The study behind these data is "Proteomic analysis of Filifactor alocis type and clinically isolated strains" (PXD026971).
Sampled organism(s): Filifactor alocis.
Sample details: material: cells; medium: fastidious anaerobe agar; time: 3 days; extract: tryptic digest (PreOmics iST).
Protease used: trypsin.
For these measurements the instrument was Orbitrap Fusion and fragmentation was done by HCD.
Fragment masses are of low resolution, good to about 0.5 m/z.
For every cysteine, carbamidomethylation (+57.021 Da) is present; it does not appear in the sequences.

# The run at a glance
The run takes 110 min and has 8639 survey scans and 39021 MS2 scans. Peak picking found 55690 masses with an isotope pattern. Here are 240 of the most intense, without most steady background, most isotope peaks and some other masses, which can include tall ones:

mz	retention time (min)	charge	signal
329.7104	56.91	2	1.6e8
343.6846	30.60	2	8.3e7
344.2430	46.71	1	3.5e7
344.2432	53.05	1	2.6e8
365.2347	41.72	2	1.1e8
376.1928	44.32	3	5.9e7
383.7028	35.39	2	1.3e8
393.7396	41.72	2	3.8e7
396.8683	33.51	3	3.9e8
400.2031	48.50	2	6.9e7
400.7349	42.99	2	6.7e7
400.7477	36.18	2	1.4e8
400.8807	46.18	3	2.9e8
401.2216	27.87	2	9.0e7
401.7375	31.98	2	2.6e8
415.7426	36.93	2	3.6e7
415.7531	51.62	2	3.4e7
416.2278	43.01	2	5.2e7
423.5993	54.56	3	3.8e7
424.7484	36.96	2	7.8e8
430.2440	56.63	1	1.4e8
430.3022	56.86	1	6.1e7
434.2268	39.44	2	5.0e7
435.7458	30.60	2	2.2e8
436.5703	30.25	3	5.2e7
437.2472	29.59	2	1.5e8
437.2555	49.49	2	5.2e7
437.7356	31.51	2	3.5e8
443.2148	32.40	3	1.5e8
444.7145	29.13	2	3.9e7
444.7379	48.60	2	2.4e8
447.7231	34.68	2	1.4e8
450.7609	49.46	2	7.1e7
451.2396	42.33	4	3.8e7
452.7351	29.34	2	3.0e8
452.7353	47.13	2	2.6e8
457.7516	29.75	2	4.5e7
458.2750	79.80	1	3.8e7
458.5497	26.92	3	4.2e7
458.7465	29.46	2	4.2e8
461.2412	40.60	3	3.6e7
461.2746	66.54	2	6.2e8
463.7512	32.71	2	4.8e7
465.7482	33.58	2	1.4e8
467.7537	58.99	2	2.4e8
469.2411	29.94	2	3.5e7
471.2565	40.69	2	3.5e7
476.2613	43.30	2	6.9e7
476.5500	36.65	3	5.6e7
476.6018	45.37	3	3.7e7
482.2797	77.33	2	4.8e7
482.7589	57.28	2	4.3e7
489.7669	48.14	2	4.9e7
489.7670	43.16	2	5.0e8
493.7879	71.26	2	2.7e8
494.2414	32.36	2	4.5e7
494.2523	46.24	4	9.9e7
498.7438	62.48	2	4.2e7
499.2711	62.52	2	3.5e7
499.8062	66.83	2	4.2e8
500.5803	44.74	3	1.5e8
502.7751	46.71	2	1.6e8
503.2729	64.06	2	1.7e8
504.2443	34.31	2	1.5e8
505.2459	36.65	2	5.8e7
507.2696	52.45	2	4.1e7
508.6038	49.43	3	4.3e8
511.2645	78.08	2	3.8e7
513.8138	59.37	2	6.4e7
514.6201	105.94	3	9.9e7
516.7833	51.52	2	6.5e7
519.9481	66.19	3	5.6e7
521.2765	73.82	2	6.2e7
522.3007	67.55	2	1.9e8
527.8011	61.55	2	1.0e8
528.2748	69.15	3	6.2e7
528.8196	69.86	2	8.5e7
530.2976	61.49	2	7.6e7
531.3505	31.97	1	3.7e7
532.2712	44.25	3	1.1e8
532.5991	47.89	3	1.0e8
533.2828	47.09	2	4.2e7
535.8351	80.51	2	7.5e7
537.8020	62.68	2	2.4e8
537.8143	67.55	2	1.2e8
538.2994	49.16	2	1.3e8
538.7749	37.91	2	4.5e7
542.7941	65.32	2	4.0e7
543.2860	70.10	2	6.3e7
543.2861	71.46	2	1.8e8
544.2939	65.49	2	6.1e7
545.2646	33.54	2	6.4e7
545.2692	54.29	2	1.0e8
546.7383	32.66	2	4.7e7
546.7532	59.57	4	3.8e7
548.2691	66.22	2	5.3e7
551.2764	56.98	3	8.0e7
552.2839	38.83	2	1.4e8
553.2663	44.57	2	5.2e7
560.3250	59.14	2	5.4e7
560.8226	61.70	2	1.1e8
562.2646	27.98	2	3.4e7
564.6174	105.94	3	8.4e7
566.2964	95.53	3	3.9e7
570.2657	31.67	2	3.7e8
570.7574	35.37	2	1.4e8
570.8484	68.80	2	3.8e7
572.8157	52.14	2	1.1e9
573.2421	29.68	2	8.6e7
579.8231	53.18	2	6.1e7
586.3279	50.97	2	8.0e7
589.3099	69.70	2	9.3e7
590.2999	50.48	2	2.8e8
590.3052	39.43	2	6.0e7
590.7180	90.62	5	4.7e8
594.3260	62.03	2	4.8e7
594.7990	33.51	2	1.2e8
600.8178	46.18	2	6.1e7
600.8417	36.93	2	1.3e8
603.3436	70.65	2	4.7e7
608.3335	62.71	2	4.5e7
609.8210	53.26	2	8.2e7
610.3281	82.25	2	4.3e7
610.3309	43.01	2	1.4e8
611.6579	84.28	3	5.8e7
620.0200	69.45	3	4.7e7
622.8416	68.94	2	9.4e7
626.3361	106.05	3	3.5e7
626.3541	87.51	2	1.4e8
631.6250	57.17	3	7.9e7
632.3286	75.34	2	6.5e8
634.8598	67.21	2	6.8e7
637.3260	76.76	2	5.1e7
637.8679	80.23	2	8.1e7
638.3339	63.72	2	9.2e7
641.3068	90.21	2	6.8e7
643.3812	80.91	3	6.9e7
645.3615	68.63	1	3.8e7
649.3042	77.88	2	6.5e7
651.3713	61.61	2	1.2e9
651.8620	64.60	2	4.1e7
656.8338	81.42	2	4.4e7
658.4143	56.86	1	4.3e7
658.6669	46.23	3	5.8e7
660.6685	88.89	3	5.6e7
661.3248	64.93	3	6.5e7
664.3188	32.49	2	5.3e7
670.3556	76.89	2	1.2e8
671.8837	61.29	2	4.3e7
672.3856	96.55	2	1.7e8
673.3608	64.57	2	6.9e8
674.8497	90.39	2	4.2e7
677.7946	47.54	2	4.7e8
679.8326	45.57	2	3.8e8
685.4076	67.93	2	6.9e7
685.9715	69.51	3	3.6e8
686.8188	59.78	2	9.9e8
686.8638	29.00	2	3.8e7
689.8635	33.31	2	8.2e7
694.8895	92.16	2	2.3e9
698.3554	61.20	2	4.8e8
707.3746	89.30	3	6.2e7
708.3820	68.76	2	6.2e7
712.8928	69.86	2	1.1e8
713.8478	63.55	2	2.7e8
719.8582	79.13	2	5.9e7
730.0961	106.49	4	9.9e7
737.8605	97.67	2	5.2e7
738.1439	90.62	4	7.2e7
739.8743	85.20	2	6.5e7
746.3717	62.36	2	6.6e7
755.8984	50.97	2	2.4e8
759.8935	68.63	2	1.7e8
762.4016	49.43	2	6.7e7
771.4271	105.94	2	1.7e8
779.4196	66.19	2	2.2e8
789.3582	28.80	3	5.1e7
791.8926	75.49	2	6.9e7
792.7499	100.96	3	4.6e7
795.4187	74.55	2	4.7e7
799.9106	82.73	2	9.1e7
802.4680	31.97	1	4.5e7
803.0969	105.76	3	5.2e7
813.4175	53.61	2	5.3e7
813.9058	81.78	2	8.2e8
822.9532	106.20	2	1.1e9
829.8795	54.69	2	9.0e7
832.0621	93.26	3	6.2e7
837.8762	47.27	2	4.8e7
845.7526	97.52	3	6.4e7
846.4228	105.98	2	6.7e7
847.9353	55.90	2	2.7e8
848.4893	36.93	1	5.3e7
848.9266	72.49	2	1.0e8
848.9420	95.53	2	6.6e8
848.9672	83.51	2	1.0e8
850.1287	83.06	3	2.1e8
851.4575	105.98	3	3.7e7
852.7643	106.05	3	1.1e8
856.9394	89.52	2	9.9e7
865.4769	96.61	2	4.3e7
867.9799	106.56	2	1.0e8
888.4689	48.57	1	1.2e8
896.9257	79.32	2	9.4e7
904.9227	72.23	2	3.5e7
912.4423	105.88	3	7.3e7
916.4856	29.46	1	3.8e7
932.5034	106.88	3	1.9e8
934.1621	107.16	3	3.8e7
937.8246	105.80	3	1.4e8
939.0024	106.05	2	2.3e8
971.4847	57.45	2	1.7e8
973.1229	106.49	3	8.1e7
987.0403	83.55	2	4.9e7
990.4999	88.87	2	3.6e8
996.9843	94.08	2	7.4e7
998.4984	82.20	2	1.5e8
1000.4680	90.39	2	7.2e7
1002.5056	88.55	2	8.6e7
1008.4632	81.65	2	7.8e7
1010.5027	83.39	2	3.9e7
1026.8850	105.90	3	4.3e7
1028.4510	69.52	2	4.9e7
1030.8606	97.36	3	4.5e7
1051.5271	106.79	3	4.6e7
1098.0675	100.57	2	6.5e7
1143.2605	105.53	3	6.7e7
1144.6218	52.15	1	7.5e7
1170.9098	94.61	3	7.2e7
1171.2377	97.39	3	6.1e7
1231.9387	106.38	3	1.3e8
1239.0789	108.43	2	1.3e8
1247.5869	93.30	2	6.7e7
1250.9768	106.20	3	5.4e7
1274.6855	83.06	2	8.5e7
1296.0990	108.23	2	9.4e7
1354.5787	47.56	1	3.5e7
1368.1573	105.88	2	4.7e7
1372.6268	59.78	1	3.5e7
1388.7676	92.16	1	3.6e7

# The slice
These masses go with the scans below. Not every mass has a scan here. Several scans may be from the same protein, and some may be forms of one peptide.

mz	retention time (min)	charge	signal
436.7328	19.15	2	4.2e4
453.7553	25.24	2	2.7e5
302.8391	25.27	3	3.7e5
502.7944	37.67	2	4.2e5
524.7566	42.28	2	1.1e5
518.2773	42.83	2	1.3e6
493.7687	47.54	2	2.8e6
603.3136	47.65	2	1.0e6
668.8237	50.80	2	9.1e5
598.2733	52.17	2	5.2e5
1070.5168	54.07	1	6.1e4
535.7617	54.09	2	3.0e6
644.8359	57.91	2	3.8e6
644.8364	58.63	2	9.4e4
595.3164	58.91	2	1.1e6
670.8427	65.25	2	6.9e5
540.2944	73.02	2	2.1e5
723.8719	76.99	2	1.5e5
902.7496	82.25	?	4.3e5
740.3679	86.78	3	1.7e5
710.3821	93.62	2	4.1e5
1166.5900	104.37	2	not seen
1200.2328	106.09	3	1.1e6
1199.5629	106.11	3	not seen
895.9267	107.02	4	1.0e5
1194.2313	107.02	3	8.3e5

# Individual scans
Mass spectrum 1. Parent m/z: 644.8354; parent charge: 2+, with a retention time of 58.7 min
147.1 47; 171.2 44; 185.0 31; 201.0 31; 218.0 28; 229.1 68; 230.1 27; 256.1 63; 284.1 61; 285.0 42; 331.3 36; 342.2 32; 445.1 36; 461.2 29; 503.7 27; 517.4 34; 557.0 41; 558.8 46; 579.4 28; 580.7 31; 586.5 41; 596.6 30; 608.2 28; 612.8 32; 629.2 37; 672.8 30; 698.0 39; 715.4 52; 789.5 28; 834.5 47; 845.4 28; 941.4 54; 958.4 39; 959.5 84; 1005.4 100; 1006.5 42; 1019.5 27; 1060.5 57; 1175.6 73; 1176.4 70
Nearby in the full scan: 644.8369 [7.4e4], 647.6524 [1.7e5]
Annotation: 147.1 (y1), 201.0 (a2), 218.0 (y2), 229.1 (b2), 331.3 (y3), 445.1 (b4), 579.4 (y11-18^2), 586.5 (y6), 715.4 (y7), 958.4 (b9), 959.5 (y9), 1060.5 (y10), 1175.6 (y11)
Assignment: IDTDEEAIAIAK
P(correct): 0.99
From: Lysine--tRNA ligase (lysS, D6GRE2)

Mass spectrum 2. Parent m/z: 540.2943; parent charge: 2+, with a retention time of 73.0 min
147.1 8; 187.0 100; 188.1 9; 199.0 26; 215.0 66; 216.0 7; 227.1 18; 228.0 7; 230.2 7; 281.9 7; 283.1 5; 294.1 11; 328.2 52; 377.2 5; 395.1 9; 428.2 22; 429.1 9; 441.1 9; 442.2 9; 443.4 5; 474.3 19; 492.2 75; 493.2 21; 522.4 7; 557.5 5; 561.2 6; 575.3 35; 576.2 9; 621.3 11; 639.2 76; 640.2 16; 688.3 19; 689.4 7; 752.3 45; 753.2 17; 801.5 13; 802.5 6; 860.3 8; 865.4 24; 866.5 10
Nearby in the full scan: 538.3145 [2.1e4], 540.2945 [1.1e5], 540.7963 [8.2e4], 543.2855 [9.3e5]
Annotation: 147.1 (y1), 187.0 (a2), 215.0 (b2), 294.1 (y2), 328.2 (b3), 395.1 (y3), 441.1 (b4), 492.2 (y4), 493.2 (y4 M+1), 639.2 (y5), 640.2 (y5 M+1), 752.3 (y6), 753.2 (y6 M+1), 865.4 (y7), 866.5 (y7 M+1)
Assignment: DVILFPTM(+15.99)K
P(correct): 0.99
From: Lysine--tRNA ligase (lysS, D6GRE2)

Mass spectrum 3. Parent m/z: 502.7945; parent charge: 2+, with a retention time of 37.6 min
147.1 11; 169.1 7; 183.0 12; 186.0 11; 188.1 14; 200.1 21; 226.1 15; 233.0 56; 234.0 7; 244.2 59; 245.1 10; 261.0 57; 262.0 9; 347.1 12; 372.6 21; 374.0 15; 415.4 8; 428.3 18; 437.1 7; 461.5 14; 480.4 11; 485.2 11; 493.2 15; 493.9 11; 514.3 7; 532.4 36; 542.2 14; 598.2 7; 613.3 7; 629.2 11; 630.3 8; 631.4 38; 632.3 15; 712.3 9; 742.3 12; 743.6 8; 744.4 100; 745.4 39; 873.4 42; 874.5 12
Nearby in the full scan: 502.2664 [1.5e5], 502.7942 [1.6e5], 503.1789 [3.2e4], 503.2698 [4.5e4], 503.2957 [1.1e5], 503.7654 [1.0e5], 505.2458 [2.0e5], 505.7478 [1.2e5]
Annotation: no assignments
Assignment: no reliable match

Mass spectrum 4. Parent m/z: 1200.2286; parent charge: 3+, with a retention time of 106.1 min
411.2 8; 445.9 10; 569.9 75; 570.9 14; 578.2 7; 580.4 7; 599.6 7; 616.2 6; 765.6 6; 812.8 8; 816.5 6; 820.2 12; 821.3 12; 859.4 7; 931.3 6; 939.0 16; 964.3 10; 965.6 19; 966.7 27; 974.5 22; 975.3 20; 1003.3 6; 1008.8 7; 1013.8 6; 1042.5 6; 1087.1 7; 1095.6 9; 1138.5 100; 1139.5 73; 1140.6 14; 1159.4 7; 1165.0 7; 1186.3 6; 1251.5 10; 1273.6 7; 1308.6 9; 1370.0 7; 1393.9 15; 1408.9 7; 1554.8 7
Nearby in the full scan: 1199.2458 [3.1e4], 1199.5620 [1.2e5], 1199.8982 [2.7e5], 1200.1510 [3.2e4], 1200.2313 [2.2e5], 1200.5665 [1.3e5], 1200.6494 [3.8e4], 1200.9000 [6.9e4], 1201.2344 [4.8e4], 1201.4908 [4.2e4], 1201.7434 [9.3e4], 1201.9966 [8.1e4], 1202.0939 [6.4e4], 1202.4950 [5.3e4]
Annotation: 445.9 (y4), 569.9 (y12^2), 616.2 (y6), 939.0 (b16^2), 965.6 (y20-18^2 or b17-18^2), 974.5 (y20^2 or b17^2), 1095.6 (b19^2), 1138.5 (y12), 1139.5 (y12 M+1), 1251.5 (y13), 1308.6 (y14)
Assignment: ELGDDEAHEM(+15.99)DEDFLNAIEVGLPPTGGLGIGVDR selected as M+2
P(correct): 0.55
From: Lysine--tRNA ligase (lysS, D6GRE2), if the peptide is right

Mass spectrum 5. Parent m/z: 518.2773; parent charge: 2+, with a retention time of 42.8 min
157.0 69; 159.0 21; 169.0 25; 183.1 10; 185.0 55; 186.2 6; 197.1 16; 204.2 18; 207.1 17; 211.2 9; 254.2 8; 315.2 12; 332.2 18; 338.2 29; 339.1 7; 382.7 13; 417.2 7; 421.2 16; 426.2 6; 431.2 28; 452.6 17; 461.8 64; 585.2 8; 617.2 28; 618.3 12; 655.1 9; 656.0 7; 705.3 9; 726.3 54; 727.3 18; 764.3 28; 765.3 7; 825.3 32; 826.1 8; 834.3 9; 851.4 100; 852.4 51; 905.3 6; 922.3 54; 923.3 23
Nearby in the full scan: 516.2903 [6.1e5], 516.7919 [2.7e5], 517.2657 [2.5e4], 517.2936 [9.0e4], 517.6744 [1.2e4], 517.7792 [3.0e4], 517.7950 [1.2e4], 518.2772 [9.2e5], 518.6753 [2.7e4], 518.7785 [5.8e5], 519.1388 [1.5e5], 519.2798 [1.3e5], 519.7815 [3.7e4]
Annotation: 157.0 (y1-18), 183.1 (a2), 211.2 (b2), 338.2 (y2), 461.8 (y8^2), 655.1 (y5), 726.3 (y6), 727.3 (y6 M+1), 825.3 (y7), 826.1 (y7 M+1), 905.3 (y8-17), 922.3 (y8), 923.3 (y8 M+1)
Assignment: IPVATTDYR
P(correct): 0.99
From: Phosphonate metabolism protein PhnM (HMPREF0389_01222, D6GSY5)

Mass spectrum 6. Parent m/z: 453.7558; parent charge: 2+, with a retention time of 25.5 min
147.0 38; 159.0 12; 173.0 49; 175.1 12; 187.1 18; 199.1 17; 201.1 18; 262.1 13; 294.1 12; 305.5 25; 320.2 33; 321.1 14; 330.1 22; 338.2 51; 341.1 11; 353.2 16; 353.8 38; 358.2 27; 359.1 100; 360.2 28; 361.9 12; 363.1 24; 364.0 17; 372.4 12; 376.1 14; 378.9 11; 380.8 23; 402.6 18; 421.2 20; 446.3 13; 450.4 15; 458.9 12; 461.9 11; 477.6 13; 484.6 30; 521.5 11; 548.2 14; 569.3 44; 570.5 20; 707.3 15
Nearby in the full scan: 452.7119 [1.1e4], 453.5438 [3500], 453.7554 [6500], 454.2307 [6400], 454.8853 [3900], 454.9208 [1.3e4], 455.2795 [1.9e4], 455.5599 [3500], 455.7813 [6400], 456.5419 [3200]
Annotation: 147.0 (y1), 173.0 (a2), 201.1 (b2), 262.1 (y2), 320.2 (b3-18), 338.2 (b3), 353.8 (y6^2), 359.1 (y3), 360.2 (y3 M+1), 548.2 (b5), 569.3 (y5)
Assignment: SLHPLPDK
P(correct): 0.99
From: Lysine--tRNA ligase (lysS, D6GRE2)

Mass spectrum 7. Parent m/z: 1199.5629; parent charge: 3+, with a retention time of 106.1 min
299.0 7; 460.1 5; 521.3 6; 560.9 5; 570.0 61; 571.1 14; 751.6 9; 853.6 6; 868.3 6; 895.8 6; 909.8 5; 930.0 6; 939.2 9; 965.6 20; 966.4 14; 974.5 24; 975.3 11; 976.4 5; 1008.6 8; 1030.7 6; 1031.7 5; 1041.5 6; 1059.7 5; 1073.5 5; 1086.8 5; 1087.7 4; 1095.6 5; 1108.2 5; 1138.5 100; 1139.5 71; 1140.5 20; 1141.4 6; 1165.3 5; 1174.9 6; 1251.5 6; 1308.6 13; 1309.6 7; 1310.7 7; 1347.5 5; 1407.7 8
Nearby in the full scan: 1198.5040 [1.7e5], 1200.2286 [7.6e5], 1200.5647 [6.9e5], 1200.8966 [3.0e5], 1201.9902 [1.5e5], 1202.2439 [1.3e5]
Annotation: 521.3 (y11^2), 570.0 (y12^2), 751.6 (b13^2), 939.2 (b16^2), 965.6 (y20-18^2 or b17-18^2), 974.5 (y20^2 or b17^2), 1030.7 (b18^2), 1041.5 (y11), 1095.6 (b19^2), 1138.5 (y12), 1139.5 (y12 M+1), 1251.5 (y13), 1308.6 (y14), 1309.6 (y14 M+1), 1407.7 (y15)
Assignment: ELGDDEAHEM(+15.99)DEDFLNAIEVGLPPTGGLGIGVDR
P(correct): 0.90
From: Lysine--tRNA ligase (lysS, D6GRE2)

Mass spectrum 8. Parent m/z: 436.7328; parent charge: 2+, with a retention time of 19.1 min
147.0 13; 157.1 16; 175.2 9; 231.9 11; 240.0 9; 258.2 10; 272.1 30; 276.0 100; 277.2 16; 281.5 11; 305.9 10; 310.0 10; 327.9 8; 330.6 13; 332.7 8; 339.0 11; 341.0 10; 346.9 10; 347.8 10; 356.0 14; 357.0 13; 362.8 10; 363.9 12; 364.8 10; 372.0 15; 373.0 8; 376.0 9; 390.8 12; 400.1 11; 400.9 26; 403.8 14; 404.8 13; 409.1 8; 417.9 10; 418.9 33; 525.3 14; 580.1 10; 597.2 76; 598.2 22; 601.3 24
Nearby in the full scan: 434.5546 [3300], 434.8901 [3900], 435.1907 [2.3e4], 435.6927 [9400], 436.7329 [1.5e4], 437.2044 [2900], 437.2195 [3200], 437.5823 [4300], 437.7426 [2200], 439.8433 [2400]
Annotation: 175.2 (y1), 272.1 (b2), 276.0 (y2), 341.0 (a3), 580.1 (b5-17), 597.2 (b5), 598.2 (b5 M+1), 601.3 (y5)
Assignment: RDPLDTR
P(correct): 0.99
From: Lysine--tRNA ligase (lysS, D6GRE2)

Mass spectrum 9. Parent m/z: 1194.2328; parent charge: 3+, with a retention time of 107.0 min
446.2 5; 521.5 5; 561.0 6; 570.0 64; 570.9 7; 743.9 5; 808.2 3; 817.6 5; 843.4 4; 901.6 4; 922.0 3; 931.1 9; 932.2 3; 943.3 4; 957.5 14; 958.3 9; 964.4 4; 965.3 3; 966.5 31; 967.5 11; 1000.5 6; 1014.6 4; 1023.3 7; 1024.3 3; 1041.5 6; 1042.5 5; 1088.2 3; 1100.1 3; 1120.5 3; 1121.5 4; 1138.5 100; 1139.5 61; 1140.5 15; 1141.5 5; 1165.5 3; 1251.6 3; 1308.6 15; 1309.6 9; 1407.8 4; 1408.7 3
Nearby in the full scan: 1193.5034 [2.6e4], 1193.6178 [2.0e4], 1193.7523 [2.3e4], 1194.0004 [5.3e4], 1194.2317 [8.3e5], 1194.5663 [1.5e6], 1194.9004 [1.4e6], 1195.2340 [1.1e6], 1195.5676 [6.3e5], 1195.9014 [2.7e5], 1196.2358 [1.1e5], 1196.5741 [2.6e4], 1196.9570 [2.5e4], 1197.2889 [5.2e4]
Relative to scan 7, the neutral mass is about 15.99 Da lighter. The peaks in common include that scan's y11, y12, y12^2, y13, y14 and y15. Moved by the same mass, divided by the ion's charge: that scan's b13^2 to 743.9, b16^2 to 931.1.
Annotation: 446.2 (y4), 570.0 (y12^2), 743.9 (b13^2), 843.4 (y9), 931.1 (b16^2), 957.5 (b17-18^2), 966.5 (b17^2), 1041.5 (y11), 1042.5 (y11 M+1), 1120.5 (y12-18), 1121.5 (y12-17), 1138.5 (y12), 1139.5 (y12 M+1), 1165.5 (b21^2), 1251.6 (y13), 1308.6 (y14), 1309.6 (y14 M+1), 1407.8 (y15), 1408.7 (y15 M+1)
Assignment: ELGDDEAHEMDEDFLNAIEVGLPPTGGLGIGVDR
P(correct): 0.90
From: Lysine--tRNA ligase (lysS, D6GRE2)

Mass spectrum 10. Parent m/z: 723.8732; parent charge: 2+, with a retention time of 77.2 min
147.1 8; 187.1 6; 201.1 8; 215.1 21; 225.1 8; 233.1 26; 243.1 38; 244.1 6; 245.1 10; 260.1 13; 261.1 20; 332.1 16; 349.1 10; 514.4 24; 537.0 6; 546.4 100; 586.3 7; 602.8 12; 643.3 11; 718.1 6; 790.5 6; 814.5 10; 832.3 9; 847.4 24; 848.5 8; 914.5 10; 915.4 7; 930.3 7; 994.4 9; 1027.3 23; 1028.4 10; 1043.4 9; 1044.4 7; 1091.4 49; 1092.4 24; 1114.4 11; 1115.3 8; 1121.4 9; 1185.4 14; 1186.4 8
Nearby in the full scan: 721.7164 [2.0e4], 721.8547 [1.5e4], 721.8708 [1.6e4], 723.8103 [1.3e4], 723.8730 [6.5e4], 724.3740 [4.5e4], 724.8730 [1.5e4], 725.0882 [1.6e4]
Annotation: 147.1 (y1), 215.1 (a2), 225.1 (b2-18), 243.1 (b2), 260.1 (y2), 546.4 (y10^2), 586.3 (y5), 602.8 (y11^2), 643.3 (y6), 790.5 (y7), 847.4 (y8), 848.5 (y8 M+1), 994.4 (y9), 1091.4 (y10), 1092.4 (y10 M+1)
Assignment: ELLPM(+15.99)GFGPNDLK
P(correct): 0.90
From: Cytidine deaminase (cdd, D6GQN9)

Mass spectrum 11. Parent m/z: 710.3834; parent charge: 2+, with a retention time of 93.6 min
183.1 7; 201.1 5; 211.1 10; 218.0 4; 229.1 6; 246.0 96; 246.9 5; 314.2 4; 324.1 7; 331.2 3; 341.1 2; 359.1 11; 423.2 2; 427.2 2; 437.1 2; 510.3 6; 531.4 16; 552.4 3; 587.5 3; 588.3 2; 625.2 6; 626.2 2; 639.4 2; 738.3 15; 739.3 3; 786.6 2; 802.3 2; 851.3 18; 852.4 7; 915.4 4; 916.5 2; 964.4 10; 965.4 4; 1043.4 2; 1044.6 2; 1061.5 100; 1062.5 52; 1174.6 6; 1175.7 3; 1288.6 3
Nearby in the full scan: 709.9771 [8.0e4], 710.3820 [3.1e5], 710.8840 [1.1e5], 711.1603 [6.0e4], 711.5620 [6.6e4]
Annotation: 218.0 (a2), 229.1 (b2-17), 246.0 (b2), 331.2 (a3), 341.1 (b3-18), 359.1 (b3), 510.3 (y4), 531.4 (y9^2), 625.2 (y5), 626.2 (y5 M+1), 738.3 (y6), 739.3 (y6 M+1), 851.3 (y7), 852.4 (y7 M+1), 964.4 (y8), 965.4 (y8 M+1), 1043.4 (y9-18), 1061.5 (y9), 1062.5 (y9 M+1), 1174.6 (y10), 1175.7 (y10 M+1), 1288.6 (y11)
Assignment: MNIPIILDSFEK
P(correct): 0.99
From: Phosphonate metabolism protein PhnM (HMPREF0389_01222, D6GSY5)

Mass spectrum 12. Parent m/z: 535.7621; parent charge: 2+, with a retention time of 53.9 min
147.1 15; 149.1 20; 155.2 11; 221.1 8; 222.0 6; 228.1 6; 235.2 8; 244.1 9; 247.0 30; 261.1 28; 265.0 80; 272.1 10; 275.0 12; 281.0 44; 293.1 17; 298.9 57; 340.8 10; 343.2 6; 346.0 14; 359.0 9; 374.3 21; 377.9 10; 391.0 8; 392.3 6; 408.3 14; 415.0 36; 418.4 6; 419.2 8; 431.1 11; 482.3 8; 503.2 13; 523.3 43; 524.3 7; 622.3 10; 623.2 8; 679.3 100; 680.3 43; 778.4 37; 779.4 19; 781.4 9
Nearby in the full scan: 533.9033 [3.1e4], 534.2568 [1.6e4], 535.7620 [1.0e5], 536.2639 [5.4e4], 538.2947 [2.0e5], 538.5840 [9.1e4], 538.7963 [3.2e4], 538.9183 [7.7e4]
Annotation: 147.1 (y1), 244.1 (y2-17), 261.1 (y2), 265.0 (a2), 275.0 (b2-18), 293.1 (b2), 374.3 (b3-18), 392.3 (b3), 408.3 (y3), 431.1 (b4-18), 523.3 (y4), 524.3 (y4 M+1), 622.3 (y5), 679.3 (y6), 680.3 (y6 M+1), 778.4 (y7), 779.4 (y7 M+1)
Assignment: EYVGVDFNK
P(correct): 0.99
From: Lysine--tRNA ligase (lysS, D6GRE2)

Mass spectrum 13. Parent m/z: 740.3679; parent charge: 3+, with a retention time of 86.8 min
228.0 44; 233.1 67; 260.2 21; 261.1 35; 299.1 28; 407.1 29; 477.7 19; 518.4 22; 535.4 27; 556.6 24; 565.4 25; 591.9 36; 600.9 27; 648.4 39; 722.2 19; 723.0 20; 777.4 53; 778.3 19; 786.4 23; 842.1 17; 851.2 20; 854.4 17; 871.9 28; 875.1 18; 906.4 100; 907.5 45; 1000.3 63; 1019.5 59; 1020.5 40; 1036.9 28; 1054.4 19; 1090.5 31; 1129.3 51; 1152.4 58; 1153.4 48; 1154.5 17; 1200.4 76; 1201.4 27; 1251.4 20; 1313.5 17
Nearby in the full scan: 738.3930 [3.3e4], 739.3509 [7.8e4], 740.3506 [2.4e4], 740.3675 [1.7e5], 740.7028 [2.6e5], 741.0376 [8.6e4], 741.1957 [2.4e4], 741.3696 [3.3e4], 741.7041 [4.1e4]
Annotation: 233.1 (a2), 260.2 (y2), 261.1 (b2), 407.1 (y3), 535.4 (y4), 565.4 (b9^2), 600.9 (b10^2), 648.4 (y5), 722.2 (b12^2), 777.4 (y6), 778.3 (y6 M+1), 786.4 (b13^2), 851.2 (y14^2), 854.4 (b7-18), 906.4 (y7), 907.5 (y7 M+1), 1000.3 (b8), 1019.5 (y8), 1020.5 (y8 M+1), 1036.9 (b17^2 or y17^2), 1090.5 (y9), 1129.3 (b9), 1200.4 (b10), 1201.4 (b10 M+1), 1313.5 (b11)
Assignment: FLEEHSEQEALEELQFLK
P(correct): 0.99
From: Phosphonate metabolism protein PhnM (HMPREF0389_01222, D6GSY5)

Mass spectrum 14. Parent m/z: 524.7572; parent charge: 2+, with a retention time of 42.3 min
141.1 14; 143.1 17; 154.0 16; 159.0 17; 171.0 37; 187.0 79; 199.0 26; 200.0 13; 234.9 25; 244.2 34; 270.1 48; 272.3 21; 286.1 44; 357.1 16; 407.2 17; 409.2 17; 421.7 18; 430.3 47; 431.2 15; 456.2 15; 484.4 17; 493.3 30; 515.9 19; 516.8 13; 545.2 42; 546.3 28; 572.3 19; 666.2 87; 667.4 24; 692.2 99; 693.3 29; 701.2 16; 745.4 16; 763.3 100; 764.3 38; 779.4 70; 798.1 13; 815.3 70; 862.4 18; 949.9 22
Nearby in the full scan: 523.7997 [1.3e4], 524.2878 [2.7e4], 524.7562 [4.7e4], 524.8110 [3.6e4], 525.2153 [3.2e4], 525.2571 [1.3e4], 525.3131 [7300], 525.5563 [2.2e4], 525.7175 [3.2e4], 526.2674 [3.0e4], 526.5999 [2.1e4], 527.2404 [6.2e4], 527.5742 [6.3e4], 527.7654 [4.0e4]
Annotation: 159.0 (a2), 187.0 (b2), 272.3 (y2), 286.1 (b3), 357.1 (b4), 430.3 (y4), 431.2 (y4 M+1), 515.9 (parent-18^2), 545.2 (y5), 692.2 (y6), 693.3 (y6 M+1), 763.3 (y7), 764.3 (y7 M+1), 862.4 (y8)
Assignment: GEVAFDGTPR
P(correct): 0.99
From: Energy-coupling factor transporter ATP-binding protein EcfA2 (HMPREF0389_00900, D6GQC5)

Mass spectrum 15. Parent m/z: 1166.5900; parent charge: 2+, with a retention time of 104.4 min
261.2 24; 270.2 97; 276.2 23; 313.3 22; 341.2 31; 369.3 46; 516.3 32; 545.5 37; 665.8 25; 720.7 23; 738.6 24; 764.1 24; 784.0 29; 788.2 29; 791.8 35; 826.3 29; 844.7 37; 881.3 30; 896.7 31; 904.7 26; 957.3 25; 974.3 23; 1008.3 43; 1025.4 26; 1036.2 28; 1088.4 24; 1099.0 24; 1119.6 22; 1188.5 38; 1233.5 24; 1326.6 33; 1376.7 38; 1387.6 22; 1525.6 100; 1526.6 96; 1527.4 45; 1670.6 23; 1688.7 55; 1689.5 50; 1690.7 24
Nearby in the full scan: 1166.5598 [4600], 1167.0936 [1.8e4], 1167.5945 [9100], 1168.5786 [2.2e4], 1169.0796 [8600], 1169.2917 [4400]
Annotation: 270.2 (b3), 276.2 (y2), 341.2 (a4), 369.3 (b4), 516.3 (b5), 844.7 (y13^2), 904.7 (b8), 1008.3 (y8), 1088.4 (y17^2), 1119.6 (y9-17), 1525.6 (y12), 1526.6 (y12 M+1), 1688.7 (y13), 1689.5 (y13 M+1)
Assignment: VGLVFQYPEYQLFEETIEK
P(correct): 0.90
From: Energy-coupling factor transporter ATP-binding protein EcfA2 (HMPREF0389_00900, D6GQC5)

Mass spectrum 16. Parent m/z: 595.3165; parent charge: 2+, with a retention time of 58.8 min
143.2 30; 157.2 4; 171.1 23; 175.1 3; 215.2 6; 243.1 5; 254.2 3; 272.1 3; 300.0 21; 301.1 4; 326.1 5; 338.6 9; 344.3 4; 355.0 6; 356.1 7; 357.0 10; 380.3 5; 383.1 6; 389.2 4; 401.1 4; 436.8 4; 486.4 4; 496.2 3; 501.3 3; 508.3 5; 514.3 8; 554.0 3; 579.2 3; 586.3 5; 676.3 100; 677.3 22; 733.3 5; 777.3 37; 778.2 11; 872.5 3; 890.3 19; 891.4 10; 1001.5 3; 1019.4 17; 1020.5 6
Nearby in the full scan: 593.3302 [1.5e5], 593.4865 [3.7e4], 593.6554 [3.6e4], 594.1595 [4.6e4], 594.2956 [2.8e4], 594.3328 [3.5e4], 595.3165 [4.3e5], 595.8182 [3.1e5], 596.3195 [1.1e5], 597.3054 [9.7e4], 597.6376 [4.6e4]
Annotation: 143.2 (a2), 157.2 (y1-18), 171.1 (b2), 175.1 (y1), 272.1 (a3), 300.0 (b3), 338.6 (y6^2), 496.2 (b5-18), 508.3 (y4), 514.3 (b5), 579.2 (y5), 586.3 (parent-18^2), 676.3 (y6), 677.3 (y6 M+1), 777.3 (y7), 778.2 (y7 M+1), 872.5 (y8-18), 890.3 (y8), 891.4 (y8 M+1), 1001.5 (y9-18), 1019.4 (y9), 1020.5 (y9 M+1)
Assignment: GIELTPATMTR
P(correct): 0.99
From: Lysine--tRNA ligase (lysS, D6GRE2)

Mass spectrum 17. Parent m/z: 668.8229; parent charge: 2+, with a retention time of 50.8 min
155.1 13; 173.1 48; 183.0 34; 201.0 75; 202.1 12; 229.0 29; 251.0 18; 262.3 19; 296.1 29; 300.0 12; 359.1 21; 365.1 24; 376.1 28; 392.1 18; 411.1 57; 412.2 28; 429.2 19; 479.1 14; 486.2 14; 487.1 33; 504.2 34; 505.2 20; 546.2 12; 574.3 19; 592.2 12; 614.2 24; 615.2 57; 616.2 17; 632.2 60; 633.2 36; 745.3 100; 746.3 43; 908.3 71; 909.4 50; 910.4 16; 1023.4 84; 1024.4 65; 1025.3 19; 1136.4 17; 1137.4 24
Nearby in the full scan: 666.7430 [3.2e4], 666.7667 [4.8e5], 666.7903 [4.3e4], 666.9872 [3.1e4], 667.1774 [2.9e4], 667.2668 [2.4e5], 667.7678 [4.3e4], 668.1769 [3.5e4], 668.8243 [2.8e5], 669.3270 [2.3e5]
Annotation: 173.1 (a2), 183.0 (b2-18), 201.0 (b2), 262.3 (y2), 296.1 (b3-18), 359.1 (y3-17), 376.1 (y3), 411.1 (b4-18), 429.2 (b4), 486.2 (y4-18), 487.1 (y4-17), 504.2 (y4), 592.2 (b5), 614.2 (y5-18), 615.2 (y5-17), 616.2 (y5-17 M+1), 632.2 (y5), 745.3 (y6), 746.3 (y6 M+1), 908.3 (y7), 909.4 (y7 M+1), 1023.4 (y8), 1024.4 (y8 M+1), 1136.4 (y9)
Assignment: EALDYIQQNDK
P(correct): 0.99
From: Phosphonate metabolism protein PhnM (HMPREF0389_01222, D6GSY5)

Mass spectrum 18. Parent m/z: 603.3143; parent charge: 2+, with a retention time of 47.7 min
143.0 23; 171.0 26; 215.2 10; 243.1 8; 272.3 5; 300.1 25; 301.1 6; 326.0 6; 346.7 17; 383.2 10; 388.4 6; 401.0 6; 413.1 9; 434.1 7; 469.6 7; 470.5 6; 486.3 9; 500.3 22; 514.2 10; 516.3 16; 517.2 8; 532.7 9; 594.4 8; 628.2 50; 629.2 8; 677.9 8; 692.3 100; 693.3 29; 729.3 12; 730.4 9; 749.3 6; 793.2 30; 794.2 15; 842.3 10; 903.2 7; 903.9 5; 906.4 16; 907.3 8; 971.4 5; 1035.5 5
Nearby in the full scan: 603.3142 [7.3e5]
Relative to scan 16, the neutral mass is about 16.00 Da heavier. Recurring here: scan 16's b2, b3 and b5. Shifted by that mass, divided by the ion's charge: that scan's y6 to 692.3, y6^2 to 346.7, y7 to 793.2, y8 to 906.4, y9 to 1035.5.
Annotation: 143.0 (a2), 171.0 (b2), 300.1 (b3), 346.7 (y6^2), 413.1 (b4), 514.2 (b5), 594.4 (parent-18^2), 692.3 (y6), 693.3 (y6 M+1), 793.2 (y7), 794.2 (y7 M+1), 906.4 (y8), 907.3 (y8 M+1), 1035.5 (y9)
Assignment: GIELTPATM(+15.99)TR
P(correct): 0.90
From: Lysine--tRNA ligase (lysS, D6GRE2)

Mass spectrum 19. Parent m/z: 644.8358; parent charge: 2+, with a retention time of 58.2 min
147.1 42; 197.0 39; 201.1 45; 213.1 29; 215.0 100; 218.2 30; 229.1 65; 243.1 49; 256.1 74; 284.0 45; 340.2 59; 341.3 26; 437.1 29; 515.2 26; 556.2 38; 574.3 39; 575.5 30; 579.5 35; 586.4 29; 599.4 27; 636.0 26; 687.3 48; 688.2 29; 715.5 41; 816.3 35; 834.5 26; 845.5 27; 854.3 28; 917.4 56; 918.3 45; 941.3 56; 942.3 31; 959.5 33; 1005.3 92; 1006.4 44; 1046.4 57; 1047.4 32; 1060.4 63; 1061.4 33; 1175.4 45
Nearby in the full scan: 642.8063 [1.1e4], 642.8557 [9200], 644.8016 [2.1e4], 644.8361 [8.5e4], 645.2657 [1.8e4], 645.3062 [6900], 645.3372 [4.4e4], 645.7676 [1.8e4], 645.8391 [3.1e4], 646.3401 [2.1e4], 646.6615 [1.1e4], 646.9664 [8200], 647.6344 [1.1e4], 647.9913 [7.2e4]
The same precursor as scan 1 and at about the same time. Shared peaks include that scan's b2, y1, y2, y6, y7, y9, y10 and y11.
Annotation: 147.1 (y1), 201.1 (a2), 218.2 (y2), 229.1 (b2), 515.2 (y5), 556.2 (b5-18), 574.3 (b5), 586.4 (y6), 636.0 (parent-18^2), 715.5 (y7), 959.5 (y9), 1060.4 (y10), 1061.4 (y10 M+1), 1175.4 (y11)
Assignment: IDTDEEAIAIAK
P(correct): 0.99
From: Lysine--tRNA ligase (lysS, D6GRE2)

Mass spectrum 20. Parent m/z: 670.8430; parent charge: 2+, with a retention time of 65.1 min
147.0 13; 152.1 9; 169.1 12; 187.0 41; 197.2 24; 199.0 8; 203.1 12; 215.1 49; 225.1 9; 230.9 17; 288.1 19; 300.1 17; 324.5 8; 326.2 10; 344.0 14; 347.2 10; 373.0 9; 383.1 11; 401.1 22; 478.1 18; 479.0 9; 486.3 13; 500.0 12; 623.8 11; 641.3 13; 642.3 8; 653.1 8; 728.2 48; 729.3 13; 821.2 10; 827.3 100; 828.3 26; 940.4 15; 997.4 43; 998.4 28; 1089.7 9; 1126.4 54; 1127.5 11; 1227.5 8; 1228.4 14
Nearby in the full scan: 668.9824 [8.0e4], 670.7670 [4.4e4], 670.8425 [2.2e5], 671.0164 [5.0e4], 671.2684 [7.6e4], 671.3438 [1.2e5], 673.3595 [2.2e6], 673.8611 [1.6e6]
Annotation: 147.0 (y1), 187.0 (a2), 215.1 (b2), 326.2 (b3-18), 344.0 (b3), 347.2 (y3), 383.1 (b4-18), 401.1 (b4), 478.1 (y4), 641.3 (y5), 728.2 (y6), 729.3 (y6 M+1), 827.3 (y7), 828.3 (y7 M+1), 940.4 (y8), 997.4 (y9), 998.4 (y9 M+1), 1126.4 (y10), 1127.5 (y10 M+1), 1227.5 (y11)
Assignment: LTEGIVSYMAEK
P(correct): 0.99
From: Lysine--tRNA ligase (lysS, D6GRE2)

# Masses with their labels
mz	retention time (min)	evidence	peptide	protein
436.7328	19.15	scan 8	RDPLDTR	lysS
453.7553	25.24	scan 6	SLHPLPDK	lysS
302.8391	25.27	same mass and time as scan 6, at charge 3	SLHPLPDK	lysS
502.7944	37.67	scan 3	not assigned	-
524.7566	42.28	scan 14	GEVAFDGTPR	Energy-coupling factor transporter ATP-binding protein EcfA2 (D6GQC5)
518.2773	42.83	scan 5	IPVATTDYR	Phosphonate metabolism protein PhnM (D6GSY5)
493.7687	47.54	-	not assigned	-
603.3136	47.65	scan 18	GIELTPATM(+15.99)TR	lysS
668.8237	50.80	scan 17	EALDYIQQNDK	Phosphonate metabolism protein PhnM (D6GSY5)
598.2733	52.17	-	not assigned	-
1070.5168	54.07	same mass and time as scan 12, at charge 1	EYVGVDFNK	lysS
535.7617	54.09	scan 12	EYVGVDFNK	lysS
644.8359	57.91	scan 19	IDTDEEAIAIAK	lysS
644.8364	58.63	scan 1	IDTDEEAIAIAK	lysS
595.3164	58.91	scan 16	GIELTPATMTR	lysS
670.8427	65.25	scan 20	LTEGIVSYMAEK	lysS
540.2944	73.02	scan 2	DVILFPTM(+15.99)K	lysS
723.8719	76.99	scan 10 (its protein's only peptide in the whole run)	ELLPM(+15.99)GFGPNDLK	cdd (rests on one peptide)
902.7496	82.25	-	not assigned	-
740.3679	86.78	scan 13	FLEEHSEQEALEELQFLK	Phosphonate metabolism protein PhnM (D6GSY5)
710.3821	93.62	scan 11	MNIPIILDSFEK	Phosphonate metabolism protein PhnM (D6GSY5)
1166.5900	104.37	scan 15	VGLVFQYPEYQLFEETIEK	Energy-coupling factor transporter ATP-binding protein EcfA2 (D6GQC5)
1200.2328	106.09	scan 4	ELGDDEAHEM(+15.99)DEDFLNAIEVGLPPTGGLGIGVDR selected as M+2 (uncertain)	lysS, if the peptide is right
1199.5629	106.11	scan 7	ELGDDEAHEM(+15.99)DEDFLNAIEVGLPPTGGLGIGVDR	lysS
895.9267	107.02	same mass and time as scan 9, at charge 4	ELGDDEAHEMDEDFLNAIEVGLPPTGGLGIGVDR	lysS
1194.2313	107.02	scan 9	ELGDDEAHEMDEDFLNAIEVGLPPTGGLGIGVDR	lysS

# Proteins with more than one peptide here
- Scans 1, 2, 6, 7, 8, 9, 12, 16, 18, 19 and 20: 8 peptides of Lysine--tRNA ligase (lysS, D6GRE2). These scans cover residues 143-150, 287-298, 329-349, 352-362, 397-403, 442-475 and 488-496 of its 508 residues. Scan 4 may belong here too.
- Scans 5, 11, 13 and 17: 4 peptides of Phosphonate metabolism protein PhnM (HMPREF0389_01222, D6GSY5). These scans cover residues 101-118, 220-228 and 239-261 of its 373 residues.
- Scans 14 and 15: 2 peptides of Energy-coupling factor transporter ATP-binding protein EcfA2 (HMPREF0389_00900, D6GQC5). These scans cover residues 85-103 and 221-230 of its 286 residues.